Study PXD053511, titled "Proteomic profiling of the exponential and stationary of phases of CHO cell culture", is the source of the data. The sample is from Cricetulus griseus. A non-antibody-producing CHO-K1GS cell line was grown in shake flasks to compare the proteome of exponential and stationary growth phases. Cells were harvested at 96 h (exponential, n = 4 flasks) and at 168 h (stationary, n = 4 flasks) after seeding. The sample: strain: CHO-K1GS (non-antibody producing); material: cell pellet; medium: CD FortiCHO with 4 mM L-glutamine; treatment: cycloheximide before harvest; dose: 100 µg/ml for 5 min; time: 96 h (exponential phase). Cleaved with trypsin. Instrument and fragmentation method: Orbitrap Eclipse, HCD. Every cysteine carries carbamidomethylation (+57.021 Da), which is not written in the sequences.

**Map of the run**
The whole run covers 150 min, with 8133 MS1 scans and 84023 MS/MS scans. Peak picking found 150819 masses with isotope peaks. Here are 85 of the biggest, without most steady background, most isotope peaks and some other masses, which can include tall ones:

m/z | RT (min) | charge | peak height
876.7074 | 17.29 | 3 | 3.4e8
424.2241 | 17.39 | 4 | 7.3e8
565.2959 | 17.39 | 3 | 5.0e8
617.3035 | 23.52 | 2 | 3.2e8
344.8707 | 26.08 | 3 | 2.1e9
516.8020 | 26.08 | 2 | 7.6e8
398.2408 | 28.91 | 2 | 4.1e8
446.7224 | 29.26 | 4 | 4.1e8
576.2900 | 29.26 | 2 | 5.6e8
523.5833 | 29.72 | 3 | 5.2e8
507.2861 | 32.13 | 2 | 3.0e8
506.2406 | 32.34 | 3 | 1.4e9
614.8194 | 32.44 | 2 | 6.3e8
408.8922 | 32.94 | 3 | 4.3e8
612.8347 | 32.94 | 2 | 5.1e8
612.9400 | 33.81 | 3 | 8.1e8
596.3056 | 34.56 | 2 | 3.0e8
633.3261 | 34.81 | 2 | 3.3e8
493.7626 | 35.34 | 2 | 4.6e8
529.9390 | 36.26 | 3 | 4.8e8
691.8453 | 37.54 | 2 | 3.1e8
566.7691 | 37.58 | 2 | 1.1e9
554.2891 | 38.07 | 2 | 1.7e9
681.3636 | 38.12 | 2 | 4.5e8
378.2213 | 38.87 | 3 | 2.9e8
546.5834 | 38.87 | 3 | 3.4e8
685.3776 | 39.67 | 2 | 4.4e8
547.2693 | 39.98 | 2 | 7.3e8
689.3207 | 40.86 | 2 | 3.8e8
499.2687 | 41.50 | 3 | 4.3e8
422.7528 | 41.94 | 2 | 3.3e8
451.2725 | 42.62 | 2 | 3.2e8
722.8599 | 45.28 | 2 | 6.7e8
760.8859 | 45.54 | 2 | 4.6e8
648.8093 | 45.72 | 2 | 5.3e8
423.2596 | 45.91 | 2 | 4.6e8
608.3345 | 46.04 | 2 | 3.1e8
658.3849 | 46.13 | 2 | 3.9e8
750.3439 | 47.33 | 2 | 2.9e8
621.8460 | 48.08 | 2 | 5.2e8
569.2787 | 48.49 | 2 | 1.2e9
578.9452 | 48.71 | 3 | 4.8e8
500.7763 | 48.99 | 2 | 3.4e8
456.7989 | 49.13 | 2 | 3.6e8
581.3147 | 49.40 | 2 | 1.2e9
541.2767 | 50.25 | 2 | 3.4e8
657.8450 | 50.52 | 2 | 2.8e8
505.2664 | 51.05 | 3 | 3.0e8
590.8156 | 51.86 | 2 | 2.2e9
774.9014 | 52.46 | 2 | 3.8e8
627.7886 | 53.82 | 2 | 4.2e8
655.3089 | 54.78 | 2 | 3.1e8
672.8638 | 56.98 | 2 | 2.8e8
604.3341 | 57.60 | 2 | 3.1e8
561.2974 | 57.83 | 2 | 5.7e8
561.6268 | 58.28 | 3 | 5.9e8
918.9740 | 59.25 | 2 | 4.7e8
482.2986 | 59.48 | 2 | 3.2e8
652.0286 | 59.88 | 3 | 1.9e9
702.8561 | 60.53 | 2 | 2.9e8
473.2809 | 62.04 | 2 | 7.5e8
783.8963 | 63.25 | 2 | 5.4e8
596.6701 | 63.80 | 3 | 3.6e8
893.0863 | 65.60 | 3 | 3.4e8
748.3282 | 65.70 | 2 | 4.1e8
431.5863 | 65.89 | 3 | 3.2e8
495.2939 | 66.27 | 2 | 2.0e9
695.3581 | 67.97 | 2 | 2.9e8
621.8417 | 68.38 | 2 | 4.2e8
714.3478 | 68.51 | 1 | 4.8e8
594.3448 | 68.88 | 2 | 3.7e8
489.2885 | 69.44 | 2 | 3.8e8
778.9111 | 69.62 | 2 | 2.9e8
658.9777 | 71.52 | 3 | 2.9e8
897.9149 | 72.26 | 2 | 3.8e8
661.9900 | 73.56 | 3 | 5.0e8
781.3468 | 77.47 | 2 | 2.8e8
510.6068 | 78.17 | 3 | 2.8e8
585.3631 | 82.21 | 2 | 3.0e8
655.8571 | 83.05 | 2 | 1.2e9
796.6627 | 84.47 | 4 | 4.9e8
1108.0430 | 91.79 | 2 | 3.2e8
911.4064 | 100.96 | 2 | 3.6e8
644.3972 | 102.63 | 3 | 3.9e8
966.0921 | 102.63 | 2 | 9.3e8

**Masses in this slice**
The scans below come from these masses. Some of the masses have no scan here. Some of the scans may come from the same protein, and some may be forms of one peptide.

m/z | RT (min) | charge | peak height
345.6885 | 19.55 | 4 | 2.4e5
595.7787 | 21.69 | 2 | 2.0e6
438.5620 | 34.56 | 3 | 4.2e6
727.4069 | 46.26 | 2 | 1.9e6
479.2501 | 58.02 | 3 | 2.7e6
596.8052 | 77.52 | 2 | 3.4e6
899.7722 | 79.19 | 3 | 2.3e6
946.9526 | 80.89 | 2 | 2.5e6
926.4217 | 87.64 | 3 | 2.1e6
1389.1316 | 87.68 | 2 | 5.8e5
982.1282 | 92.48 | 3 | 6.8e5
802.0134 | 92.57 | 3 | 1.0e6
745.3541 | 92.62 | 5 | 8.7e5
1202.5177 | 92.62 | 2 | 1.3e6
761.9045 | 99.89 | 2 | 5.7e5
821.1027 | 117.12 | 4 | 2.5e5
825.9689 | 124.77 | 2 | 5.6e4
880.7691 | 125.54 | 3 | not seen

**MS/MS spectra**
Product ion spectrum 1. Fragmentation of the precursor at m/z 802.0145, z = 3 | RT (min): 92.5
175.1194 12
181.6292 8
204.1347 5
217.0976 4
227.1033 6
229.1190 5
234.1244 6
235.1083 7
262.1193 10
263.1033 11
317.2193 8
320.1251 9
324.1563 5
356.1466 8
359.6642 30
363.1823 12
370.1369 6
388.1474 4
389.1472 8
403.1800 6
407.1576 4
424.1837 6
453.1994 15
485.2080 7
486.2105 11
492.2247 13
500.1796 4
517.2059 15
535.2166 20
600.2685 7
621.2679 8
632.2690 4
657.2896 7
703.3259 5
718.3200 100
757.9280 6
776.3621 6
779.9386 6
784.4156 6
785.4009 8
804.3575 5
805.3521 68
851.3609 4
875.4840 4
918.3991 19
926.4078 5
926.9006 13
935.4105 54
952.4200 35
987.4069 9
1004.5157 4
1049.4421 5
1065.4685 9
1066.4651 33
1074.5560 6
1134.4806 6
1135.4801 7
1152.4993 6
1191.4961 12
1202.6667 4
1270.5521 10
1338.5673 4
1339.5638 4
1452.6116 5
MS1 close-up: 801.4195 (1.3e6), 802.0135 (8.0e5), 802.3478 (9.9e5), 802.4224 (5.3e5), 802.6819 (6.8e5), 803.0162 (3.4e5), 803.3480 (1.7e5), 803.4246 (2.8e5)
Peak identities: y1 at 175.1194, y3 at 363.1823, y4 at 492.2247, y5 at 621.2679, y6 at 718.3200, y6++ at 359.6642, y7 at 805.3521, y7++ at 403.1800, y8 at 952.4200, y9 at 1066.4651, y11 at 1270.5521, y16++ at 935.4105, b2 at 263.1033, b3 at 320.1251, b4 at 407.1576, b5 at 535.2166, b6 at 632.2690, b9 at 987.4069, b10 at 1134.4806, b11 at 1191.4961, b12 at 1338.5673, b13 at 1452.6116, y9-NH3 at 1049.4421, y16-H2O++ at 926.4078, y16-NH3++ at 926.9006, b4-H2O at 389.1472, b5-H2O at 517.2059, a2 at 235.1083, PE internal at 227.1033, FN-CO internal at 234.1244, FN internal at 262.1193, PPE internal at 324.1563, PEE internal at 356.1466, DGSQ internal at 388.1474, PPEE internal at 453.1994, PPEEF internal at 600.2685, PPEEFG internal at 657.2896, b10 isotope at 1135.4801, b12 isotope at 1339.5638
Top candidate: FDGSQPPEEFGFNFSPEEGMR
Certainty: 99%
From: HCLS1-associated protein X-1 (Hax1, A0A3L7IGC1)

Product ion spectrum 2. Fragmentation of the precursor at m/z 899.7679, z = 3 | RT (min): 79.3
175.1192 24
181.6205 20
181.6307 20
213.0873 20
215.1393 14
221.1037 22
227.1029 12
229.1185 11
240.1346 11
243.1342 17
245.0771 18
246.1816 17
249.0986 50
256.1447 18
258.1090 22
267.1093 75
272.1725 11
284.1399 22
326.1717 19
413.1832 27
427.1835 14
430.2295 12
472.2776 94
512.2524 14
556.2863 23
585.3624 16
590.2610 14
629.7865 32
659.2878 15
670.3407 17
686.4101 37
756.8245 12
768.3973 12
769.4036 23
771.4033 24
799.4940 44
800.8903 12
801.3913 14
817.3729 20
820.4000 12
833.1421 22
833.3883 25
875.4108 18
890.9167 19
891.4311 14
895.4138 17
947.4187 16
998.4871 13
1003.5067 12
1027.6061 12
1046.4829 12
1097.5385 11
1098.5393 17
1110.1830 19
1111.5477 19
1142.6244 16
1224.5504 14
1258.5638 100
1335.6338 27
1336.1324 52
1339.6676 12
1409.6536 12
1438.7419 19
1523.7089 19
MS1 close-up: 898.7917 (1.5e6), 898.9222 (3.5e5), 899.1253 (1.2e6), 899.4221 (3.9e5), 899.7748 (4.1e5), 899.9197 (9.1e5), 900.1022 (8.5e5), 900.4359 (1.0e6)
Peak identities: y2 at 246.1816, y4 at 472.2776, y5 at 585.3624, y6 at 686.4101, y7 at 799.4940, y9 at 1027.6061, y10 at 1142.6244, b3 at 258.1090, b12 at 1224.5504
Top candidate: ADALTSLHGDDQDSEDEVLTIPEVK
Certainty: 90%
From: Cation-independent mannose-6-phosphate receptor (Igf2r, A0A8C2MX50)

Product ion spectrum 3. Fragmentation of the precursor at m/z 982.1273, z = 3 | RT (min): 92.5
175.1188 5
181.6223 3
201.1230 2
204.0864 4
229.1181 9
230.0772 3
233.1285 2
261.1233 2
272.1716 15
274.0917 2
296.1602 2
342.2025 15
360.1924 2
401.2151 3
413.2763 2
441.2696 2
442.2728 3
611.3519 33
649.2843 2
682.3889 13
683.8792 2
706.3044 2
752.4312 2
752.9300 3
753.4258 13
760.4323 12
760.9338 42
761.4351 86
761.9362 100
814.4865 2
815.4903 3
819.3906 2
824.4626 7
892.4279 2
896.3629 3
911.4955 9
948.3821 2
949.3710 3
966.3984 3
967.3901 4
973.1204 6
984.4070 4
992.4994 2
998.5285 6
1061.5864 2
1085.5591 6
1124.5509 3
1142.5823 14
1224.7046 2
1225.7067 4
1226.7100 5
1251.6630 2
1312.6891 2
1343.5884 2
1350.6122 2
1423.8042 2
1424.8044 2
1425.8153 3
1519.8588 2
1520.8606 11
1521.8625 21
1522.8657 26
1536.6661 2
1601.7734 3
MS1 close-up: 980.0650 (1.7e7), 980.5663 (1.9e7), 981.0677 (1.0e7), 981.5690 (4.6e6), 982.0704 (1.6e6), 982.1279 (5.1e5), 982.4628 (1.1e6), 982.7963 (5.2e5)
Peak identities: y1 at 175.1188, y2 at 272.1716, y3 at 401.2151, y5 at 611.3519, y6 at 682.3889, y7 at 753.4258, y8 at 824.4626, y9 at 911.4955, y10 at 998.5285, y11 at 1085.5591, y12 at 1142.5823, y14 at 1312.6891, y17 at 1601.7734, b2 at 230.0772, b10 at 984.4070, b13 at 1343.5884, b10-H2O at 966.3984, PYV internal at 360.1924, PYVSSD internal at 649.2843
Top candidate: DNFGSSFSAAPYVSSDGLGSSSAAAPLEPR
Certainty: 99%
From: Cyclin dependent kinase 13 (A0A8C2MQN1)

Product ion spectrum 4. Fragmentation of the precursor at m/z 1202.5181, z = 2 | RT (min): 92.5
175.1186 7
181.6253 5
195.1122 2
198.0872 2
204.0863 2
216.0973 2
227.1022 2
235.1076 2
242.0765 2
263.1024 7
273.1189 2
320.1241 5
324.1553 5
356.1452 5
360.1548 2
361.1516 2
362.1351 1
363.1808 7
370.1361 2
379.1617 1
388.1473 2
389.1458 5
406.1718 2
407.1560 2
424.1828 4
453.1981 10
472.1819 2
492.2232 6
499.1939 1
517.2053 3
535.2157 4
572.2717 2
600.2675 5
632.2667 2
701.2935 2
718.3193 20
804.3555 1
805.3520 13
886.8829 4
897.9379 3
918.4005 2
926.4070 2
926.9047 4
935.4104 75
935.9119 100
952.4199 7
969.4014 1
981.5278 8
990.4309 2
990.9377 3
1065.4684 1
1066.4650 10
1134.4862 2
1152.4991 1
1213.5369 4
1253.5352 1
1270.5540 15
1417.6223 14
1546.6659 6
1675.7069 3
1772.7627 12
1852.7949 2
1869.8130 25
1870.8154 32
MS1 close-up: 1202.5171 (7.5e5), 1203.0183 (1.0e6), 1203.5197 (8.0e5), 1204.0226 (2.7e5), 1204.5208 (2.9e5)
Same neutral mass as scan 1, in a different charge state and at about the same time. Recurring here: that scan's y3, y4, y6, y7, y8, y9, y11 and y16++.
Peak identities: y1 at 175.1186, y3 at 363.1808, y4 at 492.2232, y6 at 718.3193, y7 at 805.3520, y8 at 952.4199, y9 at 1066.4650, y10 at 1213.5369, y11 at 1270.5540, y12 at 1417.6223, y13 at 1546.6659, y14 at 1675.7069, y15 at 1772.7627, y15++ at 886.8829, y16 at 1869.8130, y16++ at 935.4104, b2 at 263.1024, b3 at 320.1241, b4 at 407.1560, b5 at 535.2157, b6 at 632.2667, y6-NH3 at 701.2935, y11-NH3 at 1253.5352, y16-NH3 at 1852.7949, y16-H2O++ at 926.4070, y16-NH3++ at 926.9047, y17-H2O++ at 990.4309, b4-H2O at 389.1458, b5-H2O at 517.2053, b9-H2O at 969.4014, a2 at 235.1076, a4 at 379.1617, PP internal at 195.1122, SQ-H2O internal at 198.0872, SQ internal at 216.0973, PE internal at 227.1022, GSQ internal at 273.1189, PPE internal at 324.1553, PEE internal at 356.1452, DGSQ internal at 388.1473, PPEE internal at 453.1981, PPEEF internal at 600.2675, y16++ isotope at 935.9119, y17-H2O++ isotope at 990.9377, y16 isotope at 1870.8154
Top candidate: FDGSQPPEEFGFNFSPEEGMR
Certainty: 99%
From: HCLS1-associated protein X-1 (Hax1, A0A3L7IGC1)

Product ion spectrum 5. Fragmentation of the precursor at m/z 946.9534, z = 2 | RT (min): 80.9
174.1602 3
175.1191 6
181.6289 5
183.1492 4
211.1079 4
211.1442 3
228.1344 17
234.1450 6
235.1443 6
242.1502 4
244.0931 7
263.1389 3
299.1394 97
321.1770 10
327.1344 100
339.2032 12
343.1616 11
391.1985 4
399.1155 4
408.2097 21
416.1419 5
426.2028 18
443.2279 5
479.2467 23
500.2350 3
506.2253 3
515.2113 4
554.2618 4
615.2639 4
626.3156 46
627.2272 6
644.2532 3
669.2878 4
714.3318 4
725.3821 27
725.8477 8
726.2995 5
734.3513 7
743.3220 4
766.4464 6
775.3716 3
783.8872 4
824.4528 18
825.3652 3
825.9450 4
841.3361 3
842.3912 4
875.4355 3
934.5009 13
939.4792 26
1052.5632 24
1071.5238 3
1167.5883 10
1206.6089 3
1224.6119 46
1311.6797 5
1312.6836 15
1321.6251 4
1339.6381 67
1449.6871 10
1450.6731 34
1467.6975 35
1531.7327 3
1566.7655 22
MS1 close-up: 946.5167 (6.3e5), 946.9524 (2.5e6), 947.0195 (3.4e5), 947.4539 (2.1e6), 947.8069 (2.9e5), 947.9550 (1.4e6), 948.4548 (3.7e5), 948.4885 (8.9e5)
Peak identities: y2 at 234.1450, y3 at 321.1770, y4 at 408.2097, y5 at 479.2467, y6 at 626.3156, y7 at 725.3821, y8 at 824.4528, y9 at 939.4792, y10 at 1052.5632, y11 at 1167.5883, y12 at 1224.6119, y13 at 1339.6381, y14 at 1467.6975, y14++ at 734.3513, y15 at 1566.7655, y15++ at 783.8872, b2 at 327.1344, b3 at 426.2028, b4 at 554.2618, b5 at 669.2878, b7 at 841.3361, y12-H2O at 1206.6089, y13-H2O at 1321.6251, y14-H2O at 1449.6871, y14-NH3 at 1450.6731, y15-NH3++ at 775.3716, a2 at 299.1394, VQ internal at 228.1344, YV-CO internal at 235.1443, QD internal at 244.0931, YV internal at 263.1389, VQD internal at 343.1616, YVQ internal at 391.1985, QDGD internal at 416.1419, YVQD internal at 506.2253
Top candidate: YYVQDGDLDVVFASSSK
Certainty: 99%
From: Cation-independent mannose-6-phosphate receptor (Igf2r, A0A8C2MX50)

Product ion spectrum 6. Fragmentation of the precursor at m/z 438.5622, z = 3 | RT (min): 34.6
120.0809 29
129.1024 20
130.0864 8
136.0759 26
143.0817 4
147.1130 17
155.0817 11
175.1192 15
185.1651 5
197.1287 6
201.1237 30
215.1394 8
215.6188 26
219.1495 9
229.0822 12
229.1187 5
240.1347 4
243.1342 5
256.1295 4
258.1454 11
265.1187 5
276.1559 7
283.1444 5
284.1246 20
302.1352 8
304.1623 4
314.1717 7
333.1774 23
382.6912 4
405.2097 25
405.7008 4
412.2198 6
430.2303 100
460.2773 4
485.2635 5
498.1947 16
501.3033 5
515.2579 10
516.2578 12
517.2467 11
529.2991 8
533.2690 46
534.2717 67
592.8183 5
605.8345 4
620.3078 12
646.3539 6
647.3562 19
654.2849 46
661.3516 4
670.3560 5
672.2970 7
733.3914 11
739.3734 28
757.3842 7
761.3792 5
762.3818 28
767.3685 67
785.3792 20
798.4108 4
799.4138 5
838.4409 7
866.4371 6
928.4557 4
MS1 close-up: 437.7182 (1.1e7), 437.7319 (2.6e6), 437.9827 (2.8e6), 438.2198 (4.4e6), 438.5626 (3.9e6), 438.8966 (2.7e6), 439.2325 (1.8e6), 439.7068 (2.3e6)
Peak identities: y1 at 147.1130, y2 at 276.1559, y3 at 333.1774, y4 at 430.2303, y4++ at 215.6188, y5 at 529.2991, y11++ at 592.8183, b6 at 672.2970, b7 at 785.3792, y1-H2O at 129.1024, y1-NH3 at 130.0864, y2-H2O at 258.1454, y4-H2O at 412.2198, b4-H2O at 498.1947, b6-H2O at 654.2849, b7-H2O at 767.3685, b8-H2O at 866.4371, a7 at 757.3842, PGE internal at 284.1246
Top candidate: EDDRVGLVPGEK
Certainty: 99%
From: Cation-independent mannose-6-phosphate receptor (Igf2r, A0A8C2MX50)

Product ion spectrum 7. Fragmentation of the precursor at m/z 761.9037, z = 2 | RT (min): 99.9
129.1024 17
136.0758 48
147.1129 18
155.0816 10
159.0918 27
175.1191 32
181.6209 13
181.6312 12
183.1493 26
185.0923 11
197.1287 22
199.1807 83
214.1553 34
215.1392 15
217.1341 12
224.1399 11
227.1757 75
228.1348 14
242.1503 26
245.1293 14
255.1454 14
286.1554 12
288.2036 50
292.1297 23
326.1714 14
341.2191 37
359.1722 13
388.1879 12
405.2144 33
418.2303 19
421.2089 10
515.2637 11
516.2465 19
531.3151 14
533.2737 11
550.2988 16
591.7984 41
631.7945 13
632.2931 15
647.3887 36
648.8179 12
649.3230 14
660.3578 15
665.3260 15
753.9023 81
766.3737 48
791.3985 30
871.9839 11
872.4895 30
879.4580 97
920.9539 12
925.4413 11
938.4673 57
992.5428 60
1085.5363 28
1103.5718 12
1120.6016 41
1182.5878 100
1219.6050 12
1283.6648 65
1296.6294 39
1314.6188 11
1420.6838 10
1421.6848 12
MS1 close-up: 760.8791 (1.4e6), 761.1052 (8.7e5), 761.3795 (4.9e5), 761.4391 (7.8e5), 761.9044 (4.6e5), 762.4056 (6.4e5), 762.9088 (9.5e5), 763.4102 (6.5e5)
Peak identities: y1 at 147.1129, y4 at 418.2303, y5 at 531.3151, y6 at 660.3578, y7 at 791.3985, y8 at 938.4673, y9 at 1085.5363, y10 at 1182.5878, y10++ at 591.7984, y11 at 1296.6294, y11++ at 648.8179, b2 at 227.1757, b3 at 341.2191, y1-H2O at 129.1024, a2 at 199.1807, NPF internal at 359.1722, y11++ isotope at 649.3230
Top candidate: ILNPFFMEIAAEK
Certainty: 99%
From: CMP-N-acetylneuraminate-beta-galactosamide-alpha-2,3-sialyltransferase 4 (I79_009348, G3HFJ0)

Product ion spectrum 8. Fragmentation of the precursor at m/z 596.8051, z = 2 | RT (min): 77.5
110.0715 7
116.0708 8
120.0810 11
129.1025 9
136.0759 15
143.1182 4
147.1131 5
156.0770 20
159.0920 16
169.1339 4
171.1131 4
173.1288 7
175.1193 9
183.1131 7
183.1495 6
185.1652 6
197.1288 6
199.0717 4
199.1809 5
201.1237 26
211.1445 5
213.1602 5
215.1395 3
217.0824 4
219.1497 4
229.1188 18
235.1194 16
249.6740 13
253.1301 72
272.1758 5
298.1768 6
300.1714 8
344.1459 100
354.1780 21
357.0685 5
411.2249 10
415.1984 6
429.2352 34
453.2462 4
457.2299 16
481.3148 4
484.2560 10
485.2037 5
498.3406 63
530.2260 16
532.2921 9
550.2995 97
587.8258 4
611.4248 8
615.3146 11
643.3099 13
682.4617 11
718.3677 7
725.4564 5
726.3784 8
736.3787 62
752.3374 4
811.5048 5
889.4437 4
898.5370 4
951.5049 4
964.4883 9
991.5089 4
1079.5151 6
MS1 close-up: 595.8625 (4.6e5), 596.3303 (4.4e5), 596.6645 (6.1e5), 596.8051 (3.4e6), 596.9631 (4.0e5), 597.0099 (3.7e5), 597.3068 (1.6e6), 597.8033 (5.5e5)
Peak identities: y1 at 156.0770, y2 at 253.1301, y3 at 354.1780, y4 at 453.2462, y5 at 550.2995, y6 at 736.3787, y8 at 964.4883, y9 at 1079.5151, b2 at 229.1188, b3 at 344.1459, b4 at 457.2299, b5 at 643.3099, y2-H2O at 235.1194, y5-H2O at 532.2921, y6-H2O at 718.3677, a2 at 201.1237, a4 at 429.2352, a5 at 615.3146, PV-CO internal at 169.1339, PV internal at 197.1288, IW-CO internal at 272.1758, PVT internal at 298.1768, IW internal at 300.1714, DIW internal at 415.1984, WPVT internal at 484.2560, DDIW internal at 530.2260, imm. H at 110.0715, imm. W at 159.0920
Top candidate: LDDIWPVTPH
Certainty: 99%
From: HCLS1-associated protein X-1 (Hax1, A0A3L7IGC1)

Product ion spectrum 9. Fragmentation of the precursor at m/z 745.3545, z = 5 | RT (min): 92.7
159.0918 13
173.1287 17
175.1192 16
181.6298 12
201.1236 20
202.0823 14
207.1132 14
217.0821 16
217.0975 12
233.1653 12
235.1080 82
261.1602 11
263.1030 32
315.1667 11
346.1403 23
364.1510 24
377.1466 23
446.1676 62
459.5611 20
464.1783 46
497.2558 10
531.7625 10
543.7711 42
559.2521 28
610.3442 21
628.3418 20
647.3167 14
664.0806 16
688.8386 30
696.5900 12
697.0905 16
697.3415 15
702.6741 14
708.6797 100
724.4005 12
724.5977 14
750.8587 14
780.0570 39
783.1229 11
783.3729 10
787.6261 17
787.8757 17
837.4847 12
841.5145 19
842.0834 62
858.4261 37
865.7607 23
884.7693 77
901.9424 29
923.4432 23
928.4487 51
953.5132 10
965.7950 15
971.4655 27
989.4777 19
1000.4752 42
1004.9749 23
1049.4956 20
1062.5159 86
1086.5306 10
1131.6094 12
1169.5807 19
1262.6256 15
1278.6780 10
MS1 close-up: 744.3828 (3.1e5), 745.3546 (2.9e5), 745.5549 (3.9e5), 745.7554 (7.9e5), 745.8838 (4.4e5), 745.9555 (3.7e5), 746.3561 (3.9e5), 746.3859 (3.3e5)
Peak identities: y1 at 175.1192, y13++ at 688.8386, y13+++ at 459.5611, y14+++ at 497.2558, y16++ at 858.4261, y17++ at 901.9424, y18+++ at 647.3167, y20++ at 1062.5159, y20+++ at 708.6797, y22++ at 1169.5807, y22+++ at 780.0570, y23++ at 1262.6256, y23+++ at 842.0834, y24+++ at 865.7607, y25+++ at 884.7693, y26+++ at 928.4487, y27+++ at 971.4655, y28+++ at 1000.4752, y29+++ at 1049.4956, b2 at 263.1030, b3 at 377.1466, b4 at 464.1783, y19-H2O++ at 1004.9749, b4-H2O at 446.1676, b5-H2O at 559.2521, a2 at 235.1080, SI-CO internal at 173.1287, SI internal at 201.1236, NS internal at 202.0823, SE internal at 217.0821, IF-CO internal at 233.1653, IF internal at 261.1602, NSI internal at 315.1667, FSE-H2O internal at 346.1403, FSE internal at 364.1510, imm. W at 159.0918
Top candidate: DFNSIFSEMGAWTLPSHSPELPGHGSETPGERPR
Certainty: 99%
From: HCLS1-associated protein X-1 (Hax1, A0A3L7IGC1)

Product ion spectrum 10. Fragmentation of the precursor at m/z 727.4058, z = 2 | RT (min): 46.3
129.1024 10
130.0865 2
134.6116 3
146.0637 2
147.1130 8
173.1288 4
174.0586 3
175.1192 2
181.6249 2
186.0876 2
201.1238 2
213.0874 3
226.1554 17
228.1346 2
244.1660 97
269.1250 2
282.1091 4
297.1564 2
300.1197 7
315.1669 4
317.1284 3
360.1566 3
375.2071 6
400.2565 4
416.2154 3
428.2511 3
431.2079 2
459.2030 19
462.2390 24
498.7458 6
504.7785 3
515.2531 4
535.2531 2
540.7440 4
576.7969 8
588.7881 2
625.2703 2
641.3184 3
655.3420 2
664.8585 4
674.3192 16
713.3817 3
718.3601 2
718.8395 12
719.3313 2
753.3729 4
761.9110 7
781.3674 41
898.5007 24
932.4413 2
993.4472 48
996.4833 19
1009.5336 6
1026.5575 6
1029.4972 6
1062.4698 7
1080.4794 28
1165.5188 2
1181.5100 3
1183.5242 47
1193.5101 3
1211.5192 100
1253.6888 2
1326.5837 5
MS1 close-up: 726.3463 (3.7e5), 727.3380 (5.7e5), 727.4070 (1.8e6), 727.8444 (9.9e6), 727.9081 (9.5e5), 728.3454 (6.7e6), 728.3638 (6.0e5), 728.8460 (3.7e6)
Peak identities: y1 at 147.1130, y2 at 244.1660, y8 at 898.5007, y9 at 1026.5575, y12 at 1253.6888, b2 at 201.1238, b4 at 315.1669, b5 at 428.2511, y1-H2O at 129.1024, y1-NH3 at 130.0865, y2-H2O at 226.1554, y9-NH3 at 1009.5336, y9-H2O++ at 504.7785, b4-H2O at 297.1564, a2 at 173.1288, a5 at 400.2565, LGG internal at 228.1346, PSQTIQ internal at 655.3420
Top candidate: SLGGIQPSQTIQPK
Certainty: 90%
From: Cyclin dependent kinase 13 (A0A8C2MQN1)

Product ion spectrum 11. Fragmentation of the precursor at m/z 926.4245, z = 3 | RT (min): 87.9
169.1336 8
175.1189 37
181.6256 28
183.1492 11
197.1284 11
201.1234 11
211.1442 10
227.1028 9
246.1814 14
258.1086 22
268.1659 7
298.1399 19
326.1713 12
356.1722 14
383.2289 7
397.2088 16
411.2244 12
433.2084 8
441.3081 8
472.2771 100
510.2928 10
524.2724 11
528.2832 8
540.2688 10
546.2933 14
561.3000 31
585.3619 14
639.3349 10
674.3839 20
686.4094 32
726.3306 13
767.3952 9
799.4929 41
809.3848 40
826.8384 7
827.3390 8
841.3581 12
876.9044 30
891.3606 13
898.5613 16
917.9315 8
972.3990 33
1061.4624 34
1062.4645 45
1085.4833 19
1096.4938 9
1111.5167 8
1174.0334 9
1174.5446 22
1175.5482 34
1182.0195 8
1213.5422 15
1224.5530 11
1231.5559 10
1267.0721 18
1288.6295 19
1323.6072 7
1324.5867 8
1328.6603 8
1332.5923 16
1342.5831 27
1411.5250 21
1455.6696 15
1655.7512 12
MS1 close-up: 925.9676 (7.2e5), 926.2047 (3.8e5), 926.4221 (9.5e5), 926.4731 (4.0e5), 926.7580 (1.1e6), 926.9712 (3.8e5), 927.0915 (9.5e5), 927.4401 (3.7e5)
Compared with scan 2, this peptide measures about 79.97 Da heavier. Shared peaks include that scan's b3, b12, y2, y4, y5, y6 and y7.
Peak identities: y2 at 246.1814, y4 at 472.2771, y5 at 585.3619, y6 at 686.4094, y7 at 799.4929, y8 at 898.5613, b3 at 258.1086, b11 at 1096.4938, b12 at 1224.5530, b16-H3PO4++ at 826.8384, b17-H3PO4++ at 891.3606, PEV internal at 326.1713, b16-H3PO4++ isotope at 827.3390
Top candidate: ADALTSLHGDDQDS(ph)EDEVLTIPEVK
Certainty: 85%
From: Cation-independent mannose-6-phosphate receptor (Igf2r, A0A8C2MX50)

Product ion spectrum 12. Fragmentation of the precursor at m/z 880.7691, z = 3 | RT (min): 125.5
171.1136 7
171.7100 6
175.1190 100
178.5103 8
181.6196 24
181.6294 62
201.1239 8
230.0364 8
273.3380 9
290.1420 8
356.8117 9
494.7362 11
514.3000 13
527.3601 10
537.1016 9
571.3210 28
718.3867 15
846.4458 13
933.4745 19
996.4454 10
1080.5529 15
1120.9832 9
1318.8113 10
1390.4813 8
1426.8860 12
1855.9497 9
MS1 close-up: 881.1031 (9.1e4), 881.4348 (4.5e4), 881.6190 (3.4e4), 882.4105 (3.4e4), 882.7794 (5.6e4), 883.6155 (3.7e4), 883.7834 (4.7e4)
Peak identities: nothing assigned
Top candidate: no peptide assigned

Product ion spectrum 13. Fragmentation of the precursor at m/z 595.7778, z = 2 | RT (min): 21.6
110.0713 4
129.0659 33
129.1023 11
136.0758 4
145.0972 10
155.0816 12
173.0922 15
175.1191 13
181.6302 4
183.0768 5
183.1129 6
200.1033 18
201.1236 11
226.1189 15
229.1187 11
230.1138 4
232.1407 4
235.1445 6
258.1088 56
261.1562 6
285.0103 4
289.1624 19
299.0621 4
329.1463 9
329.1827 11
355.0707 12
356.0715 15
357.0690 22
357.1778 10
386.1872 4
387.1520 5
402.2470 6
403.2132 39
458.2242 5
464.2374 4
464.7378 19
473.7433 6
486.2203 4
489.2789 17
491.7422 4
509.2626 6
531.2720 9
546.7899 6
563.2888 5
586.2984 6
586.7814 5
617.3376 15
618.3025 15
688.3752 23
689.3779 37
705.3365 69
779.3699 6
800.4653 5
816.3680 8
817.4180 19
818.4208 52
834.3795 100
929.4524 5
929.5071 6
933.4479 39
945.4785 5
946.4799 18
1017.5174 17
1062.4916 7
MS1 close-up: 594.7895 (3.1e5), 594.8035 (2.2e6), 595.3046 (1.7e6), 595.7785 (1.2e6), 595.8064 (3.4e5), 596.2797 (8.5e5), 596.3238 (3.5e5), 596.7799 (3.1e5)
Peak identities: y1 at 175.1191, y3 at 403.2132, y4 at 531.2720, y5 at 618.3025, y6 at 705.3365, y7 at 834.3795, y8 at 933.4479, y9 at 1062.4916, b2 at 129.0659, b3 at 258.1088, b4 at 357.1778, b5 at 486.2203, y3-NH3 at 386.1872, y7-H2O at 816.3680, y8-H2O++ at 458.2242, a3 at 230.1138, a4 at 329.1827, EV-CO internal at 201.1236, QP internal at 226.1189, EV internal at 229.1187
Top candidate: GAEVESSQPMR
Certainty: 99%
From: Cation-independent mannose-6-phosphate receptor (Igf2r, A0A8C2MX50)
Likely co-fragmented peptide: ATAQEAQSLGGR, charge 2, m/z 594.80; its peaks: b2 at 173.0922, y2 at 232.1407, y3 at 289.1624, y4 at 402.2470, y5 at 489.2789, y6 at 617.3376, y7 at 688.3752, y8 at 817.4180, y9 at 945.4785

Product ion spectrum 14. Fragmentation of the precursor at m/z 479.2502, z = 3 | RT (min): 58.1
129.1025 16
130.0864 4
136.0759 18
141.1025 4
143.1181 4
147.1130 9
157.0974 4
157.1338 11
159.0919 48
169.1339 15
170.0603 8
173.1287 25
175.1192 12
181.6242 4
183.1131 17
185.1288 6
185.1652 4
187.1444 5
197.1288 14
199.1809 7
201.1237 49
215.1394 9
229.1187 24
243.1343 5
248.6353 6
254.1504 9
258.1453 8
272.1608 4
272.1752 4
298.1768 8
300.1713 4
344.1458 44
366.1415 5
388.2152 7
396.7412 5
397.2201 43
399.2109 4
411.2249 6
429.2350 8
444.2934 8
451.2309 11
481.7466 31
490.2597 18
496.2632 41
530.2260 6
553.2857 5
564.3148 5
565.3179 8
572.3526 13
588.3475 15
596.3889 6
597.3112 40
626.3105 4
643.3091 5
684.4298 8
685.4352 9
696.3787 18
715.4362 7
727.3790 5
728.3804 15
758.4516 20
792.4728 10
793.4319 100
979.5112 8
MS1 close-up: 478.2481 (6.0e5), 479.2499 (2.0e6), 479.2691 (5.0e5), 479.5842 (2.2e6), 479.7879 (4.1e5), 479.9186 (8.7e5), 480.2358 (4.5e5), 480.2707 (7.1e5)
Compared with scan 8, this peptide measures about 243.13 Da heavier. The peaks in common include scan 8's b2, b3 and b5. Moved by the same mass: scan 8's y1 to 399.2109 (y3 here), y2 to 496.2632 (y4 here), y3 to 597.3112 (y5 here), y4 to 696.3787 (y6 here), y5 to 793.4319 (y7 here).
Peak identities: y1 at 175.1192, y3 at 399.2109, y4 at 496.2632, y4++ at 248.6353, y5 at 597.3112, y6 at 696.3787, y7 at 793.4319, y7++ at 397.2201, y8 at 979.5112, y8++ at 490.2597, b2 at 229.1187, b3 at 344.1458, b5 at 643.3091, y7-H2O++ at 388.2152, y8-NH3++ at 481.7466, a2 at 201.1237, PV-CO internal at 169.1339, PV internal at 197.1288, IW-CO internal at 272.1752, PVT internal at 298.1768, IW internal at 300.1713, DDIW internal at 530.2260, imm. W at 159.0919
Top candidate: LDDIWPVTPHSR
Certainty: 99%
From: HCLS1-associated protein X-1 (Hax1, A0A3L7IGC1)

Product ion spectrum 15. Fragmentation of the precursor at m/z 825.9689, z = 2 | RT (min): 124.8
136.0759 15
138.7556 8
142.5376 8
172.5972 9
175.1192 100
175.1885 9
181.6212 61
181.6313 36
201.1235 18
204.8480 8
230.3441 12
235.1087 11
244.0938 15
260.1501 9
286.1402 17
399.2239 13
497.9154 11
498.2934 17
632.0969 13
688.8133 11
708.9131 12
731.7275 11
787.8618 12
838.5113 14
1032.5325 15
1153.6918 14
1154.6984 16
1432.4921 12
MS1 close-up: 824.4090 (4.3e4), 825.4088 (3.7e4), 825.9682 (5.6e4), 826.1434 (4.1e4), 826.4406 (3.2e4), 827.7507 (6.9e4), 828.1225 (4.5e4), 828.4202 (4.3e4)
Peak identities: nothing assigned
Top candidate: no peptide assigned

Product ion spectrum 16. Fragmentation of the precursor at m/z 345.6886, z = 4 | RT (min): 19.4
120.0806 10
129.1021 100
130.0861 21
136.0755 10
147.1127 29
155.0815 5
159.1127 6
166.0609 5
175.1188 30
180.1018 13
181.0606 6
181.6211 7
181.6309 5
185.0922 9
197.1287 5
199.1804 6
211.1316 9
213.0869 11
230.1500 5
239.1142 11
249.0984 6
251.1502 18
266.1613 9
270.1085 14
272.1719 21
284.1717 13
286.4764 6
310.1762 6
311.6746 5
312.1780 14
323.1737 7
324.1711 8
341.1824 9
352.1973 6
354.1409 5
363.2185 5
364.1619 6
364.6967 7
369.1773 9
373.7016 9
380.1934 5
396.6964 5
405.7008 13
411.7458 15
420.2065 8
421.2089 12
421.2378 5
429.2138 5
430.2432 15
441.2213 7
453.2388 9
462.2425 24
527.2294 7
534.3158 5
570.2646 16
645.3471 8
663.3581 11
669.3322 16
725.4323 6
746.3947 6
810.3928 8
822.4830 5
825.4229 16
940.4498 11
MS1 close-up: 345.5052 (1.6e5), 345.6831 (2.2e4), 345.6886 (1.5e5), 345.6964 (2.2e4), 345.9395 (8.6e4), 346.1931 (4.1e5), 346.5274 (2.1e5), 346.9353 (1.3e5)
Peak identities: y1 at 175.1188, y2 at 312.1780, y3 at 441.2213, y4 at 570.2646, y5 at 669.3322, y7 at 825.4229, y8 at 940.4498, b2-H2O at 197.1287, precursor-H2O++++ at 341.1824
Top candidate: ITKPDGVVEEHR
Certainty: 99%
From: HCLS1-associated protein X-1 (Hax1, A0A3L7IGC1)

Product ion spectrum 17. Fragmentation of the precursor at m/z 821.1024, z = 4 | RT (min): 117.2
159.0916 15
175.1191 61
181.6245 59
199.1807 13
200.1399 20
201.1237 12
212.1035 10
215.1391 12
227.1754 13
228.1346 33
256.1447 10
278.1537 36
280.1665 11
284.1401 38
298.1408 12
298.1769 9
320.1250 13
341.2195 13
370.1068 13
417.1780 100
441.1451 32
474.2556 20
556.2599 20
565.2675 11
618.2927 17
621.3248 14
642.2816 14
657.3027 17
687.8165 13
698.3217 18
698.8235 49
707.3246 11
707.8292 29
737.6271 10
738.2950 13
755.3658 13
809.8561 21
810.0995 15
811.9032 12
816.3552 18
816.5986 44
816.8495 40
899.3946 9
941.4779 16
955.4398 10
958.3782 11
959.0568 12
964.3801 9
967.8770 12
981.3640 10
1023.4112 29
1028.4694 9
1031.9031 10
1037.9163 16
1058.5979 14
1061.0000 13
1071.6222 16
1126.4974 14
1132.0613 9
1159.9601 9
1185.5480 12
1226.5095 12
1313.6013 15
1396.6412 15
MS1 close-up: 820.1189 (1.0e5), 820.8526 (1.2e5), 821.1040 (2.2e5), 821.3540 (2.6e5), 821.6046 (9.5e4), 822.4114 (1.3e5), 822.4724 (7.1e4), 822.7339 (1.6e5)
Peak identities: nothing assigned
Top candidate: unassigned

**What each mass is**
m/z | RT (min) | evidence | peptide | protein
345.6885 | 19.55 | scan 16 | ITKPDGVVEEHR | Hax1
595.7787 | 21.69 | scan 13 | GAEVESSQPMR | Igf2r
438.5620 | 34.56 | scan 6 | EDDRVGLVPGEK | Igf2r
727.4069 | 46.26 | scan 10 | SLGGIQPSQTIQPK | Cyclin dependent kinase 13 (A0A8C2MQN1)
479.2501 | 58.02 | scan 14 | LDDIWPVTPHSR | Hax1
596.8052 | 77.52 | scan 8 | LDDIWPVTPH | Hax1
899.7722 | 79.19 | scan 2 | ADALTSLHGDDQDSEDEVLTIPEVK | Igf2r
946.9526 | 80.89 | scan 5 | YYVQDGDLDVVFASSSK | Igf2r
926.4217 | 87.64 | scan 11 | ADALTSLHGDDQDS(ph)EDEVLTIPEVK | Igf2r
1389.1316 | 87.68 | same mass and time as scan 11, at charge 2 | ADALTSLHGDDQDS(ph)EDEVLTIPEVK | Igf2r
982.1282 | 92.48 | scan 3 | DNFGSSFSAAPYVSSDGLGSSSAAAPLEPR | Cyclin dependent kinase 13 (A0A8C2MQN1)
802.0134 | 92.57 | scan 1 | FDGSQPPEEFGFNFSPEEGMR | Hax1
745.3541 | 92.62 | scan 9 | DFNSIFSEMGAWTLPSHSPELPGHGSETPGERPR | Hax1
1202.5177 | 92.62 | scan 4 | FDGSQPPEEFGFNFSPEEGMR | Hax1
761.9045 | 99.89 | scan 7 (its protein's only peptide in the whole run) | ILNPFFMEIAAEK | CMP-N-acetylneuraminate-beta-galactosamide-alpha-2,3-sialyltransferase 4 (G3HFJ0) (rests on one peptide)
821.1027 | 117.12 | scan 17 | unlabelled | -
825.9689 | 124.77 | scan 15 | unlabelled | -
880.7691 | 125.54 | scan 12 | unlabelled | -

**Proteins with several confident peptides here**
- Scans 1, 4, 8, 9, 14 and 16: 5 peptides of HCLS1-associated protein X-1 (Hax1, A0A3L7IGC1). These scans cover residues 52-72, 85-118, 167-178 and 214-225 of its 277 residues.
- Scans 2, 5, 6, 11 and 13: 4 peptides of Cation-independent mannose-6-phosphate receptor (Igf2r, A0A8C2MX50). These scans cover residues 2216-2232, 2396-2420, 2426-2436 and 2447-2458 of its 2491 residues.
- Scans 3 and 10: 2 peptides of Cyclin dependent kinase 13 (A0A8C2MQN1). These scans cover residues 1149-1162 and 1330-1359 of its 1505 residues.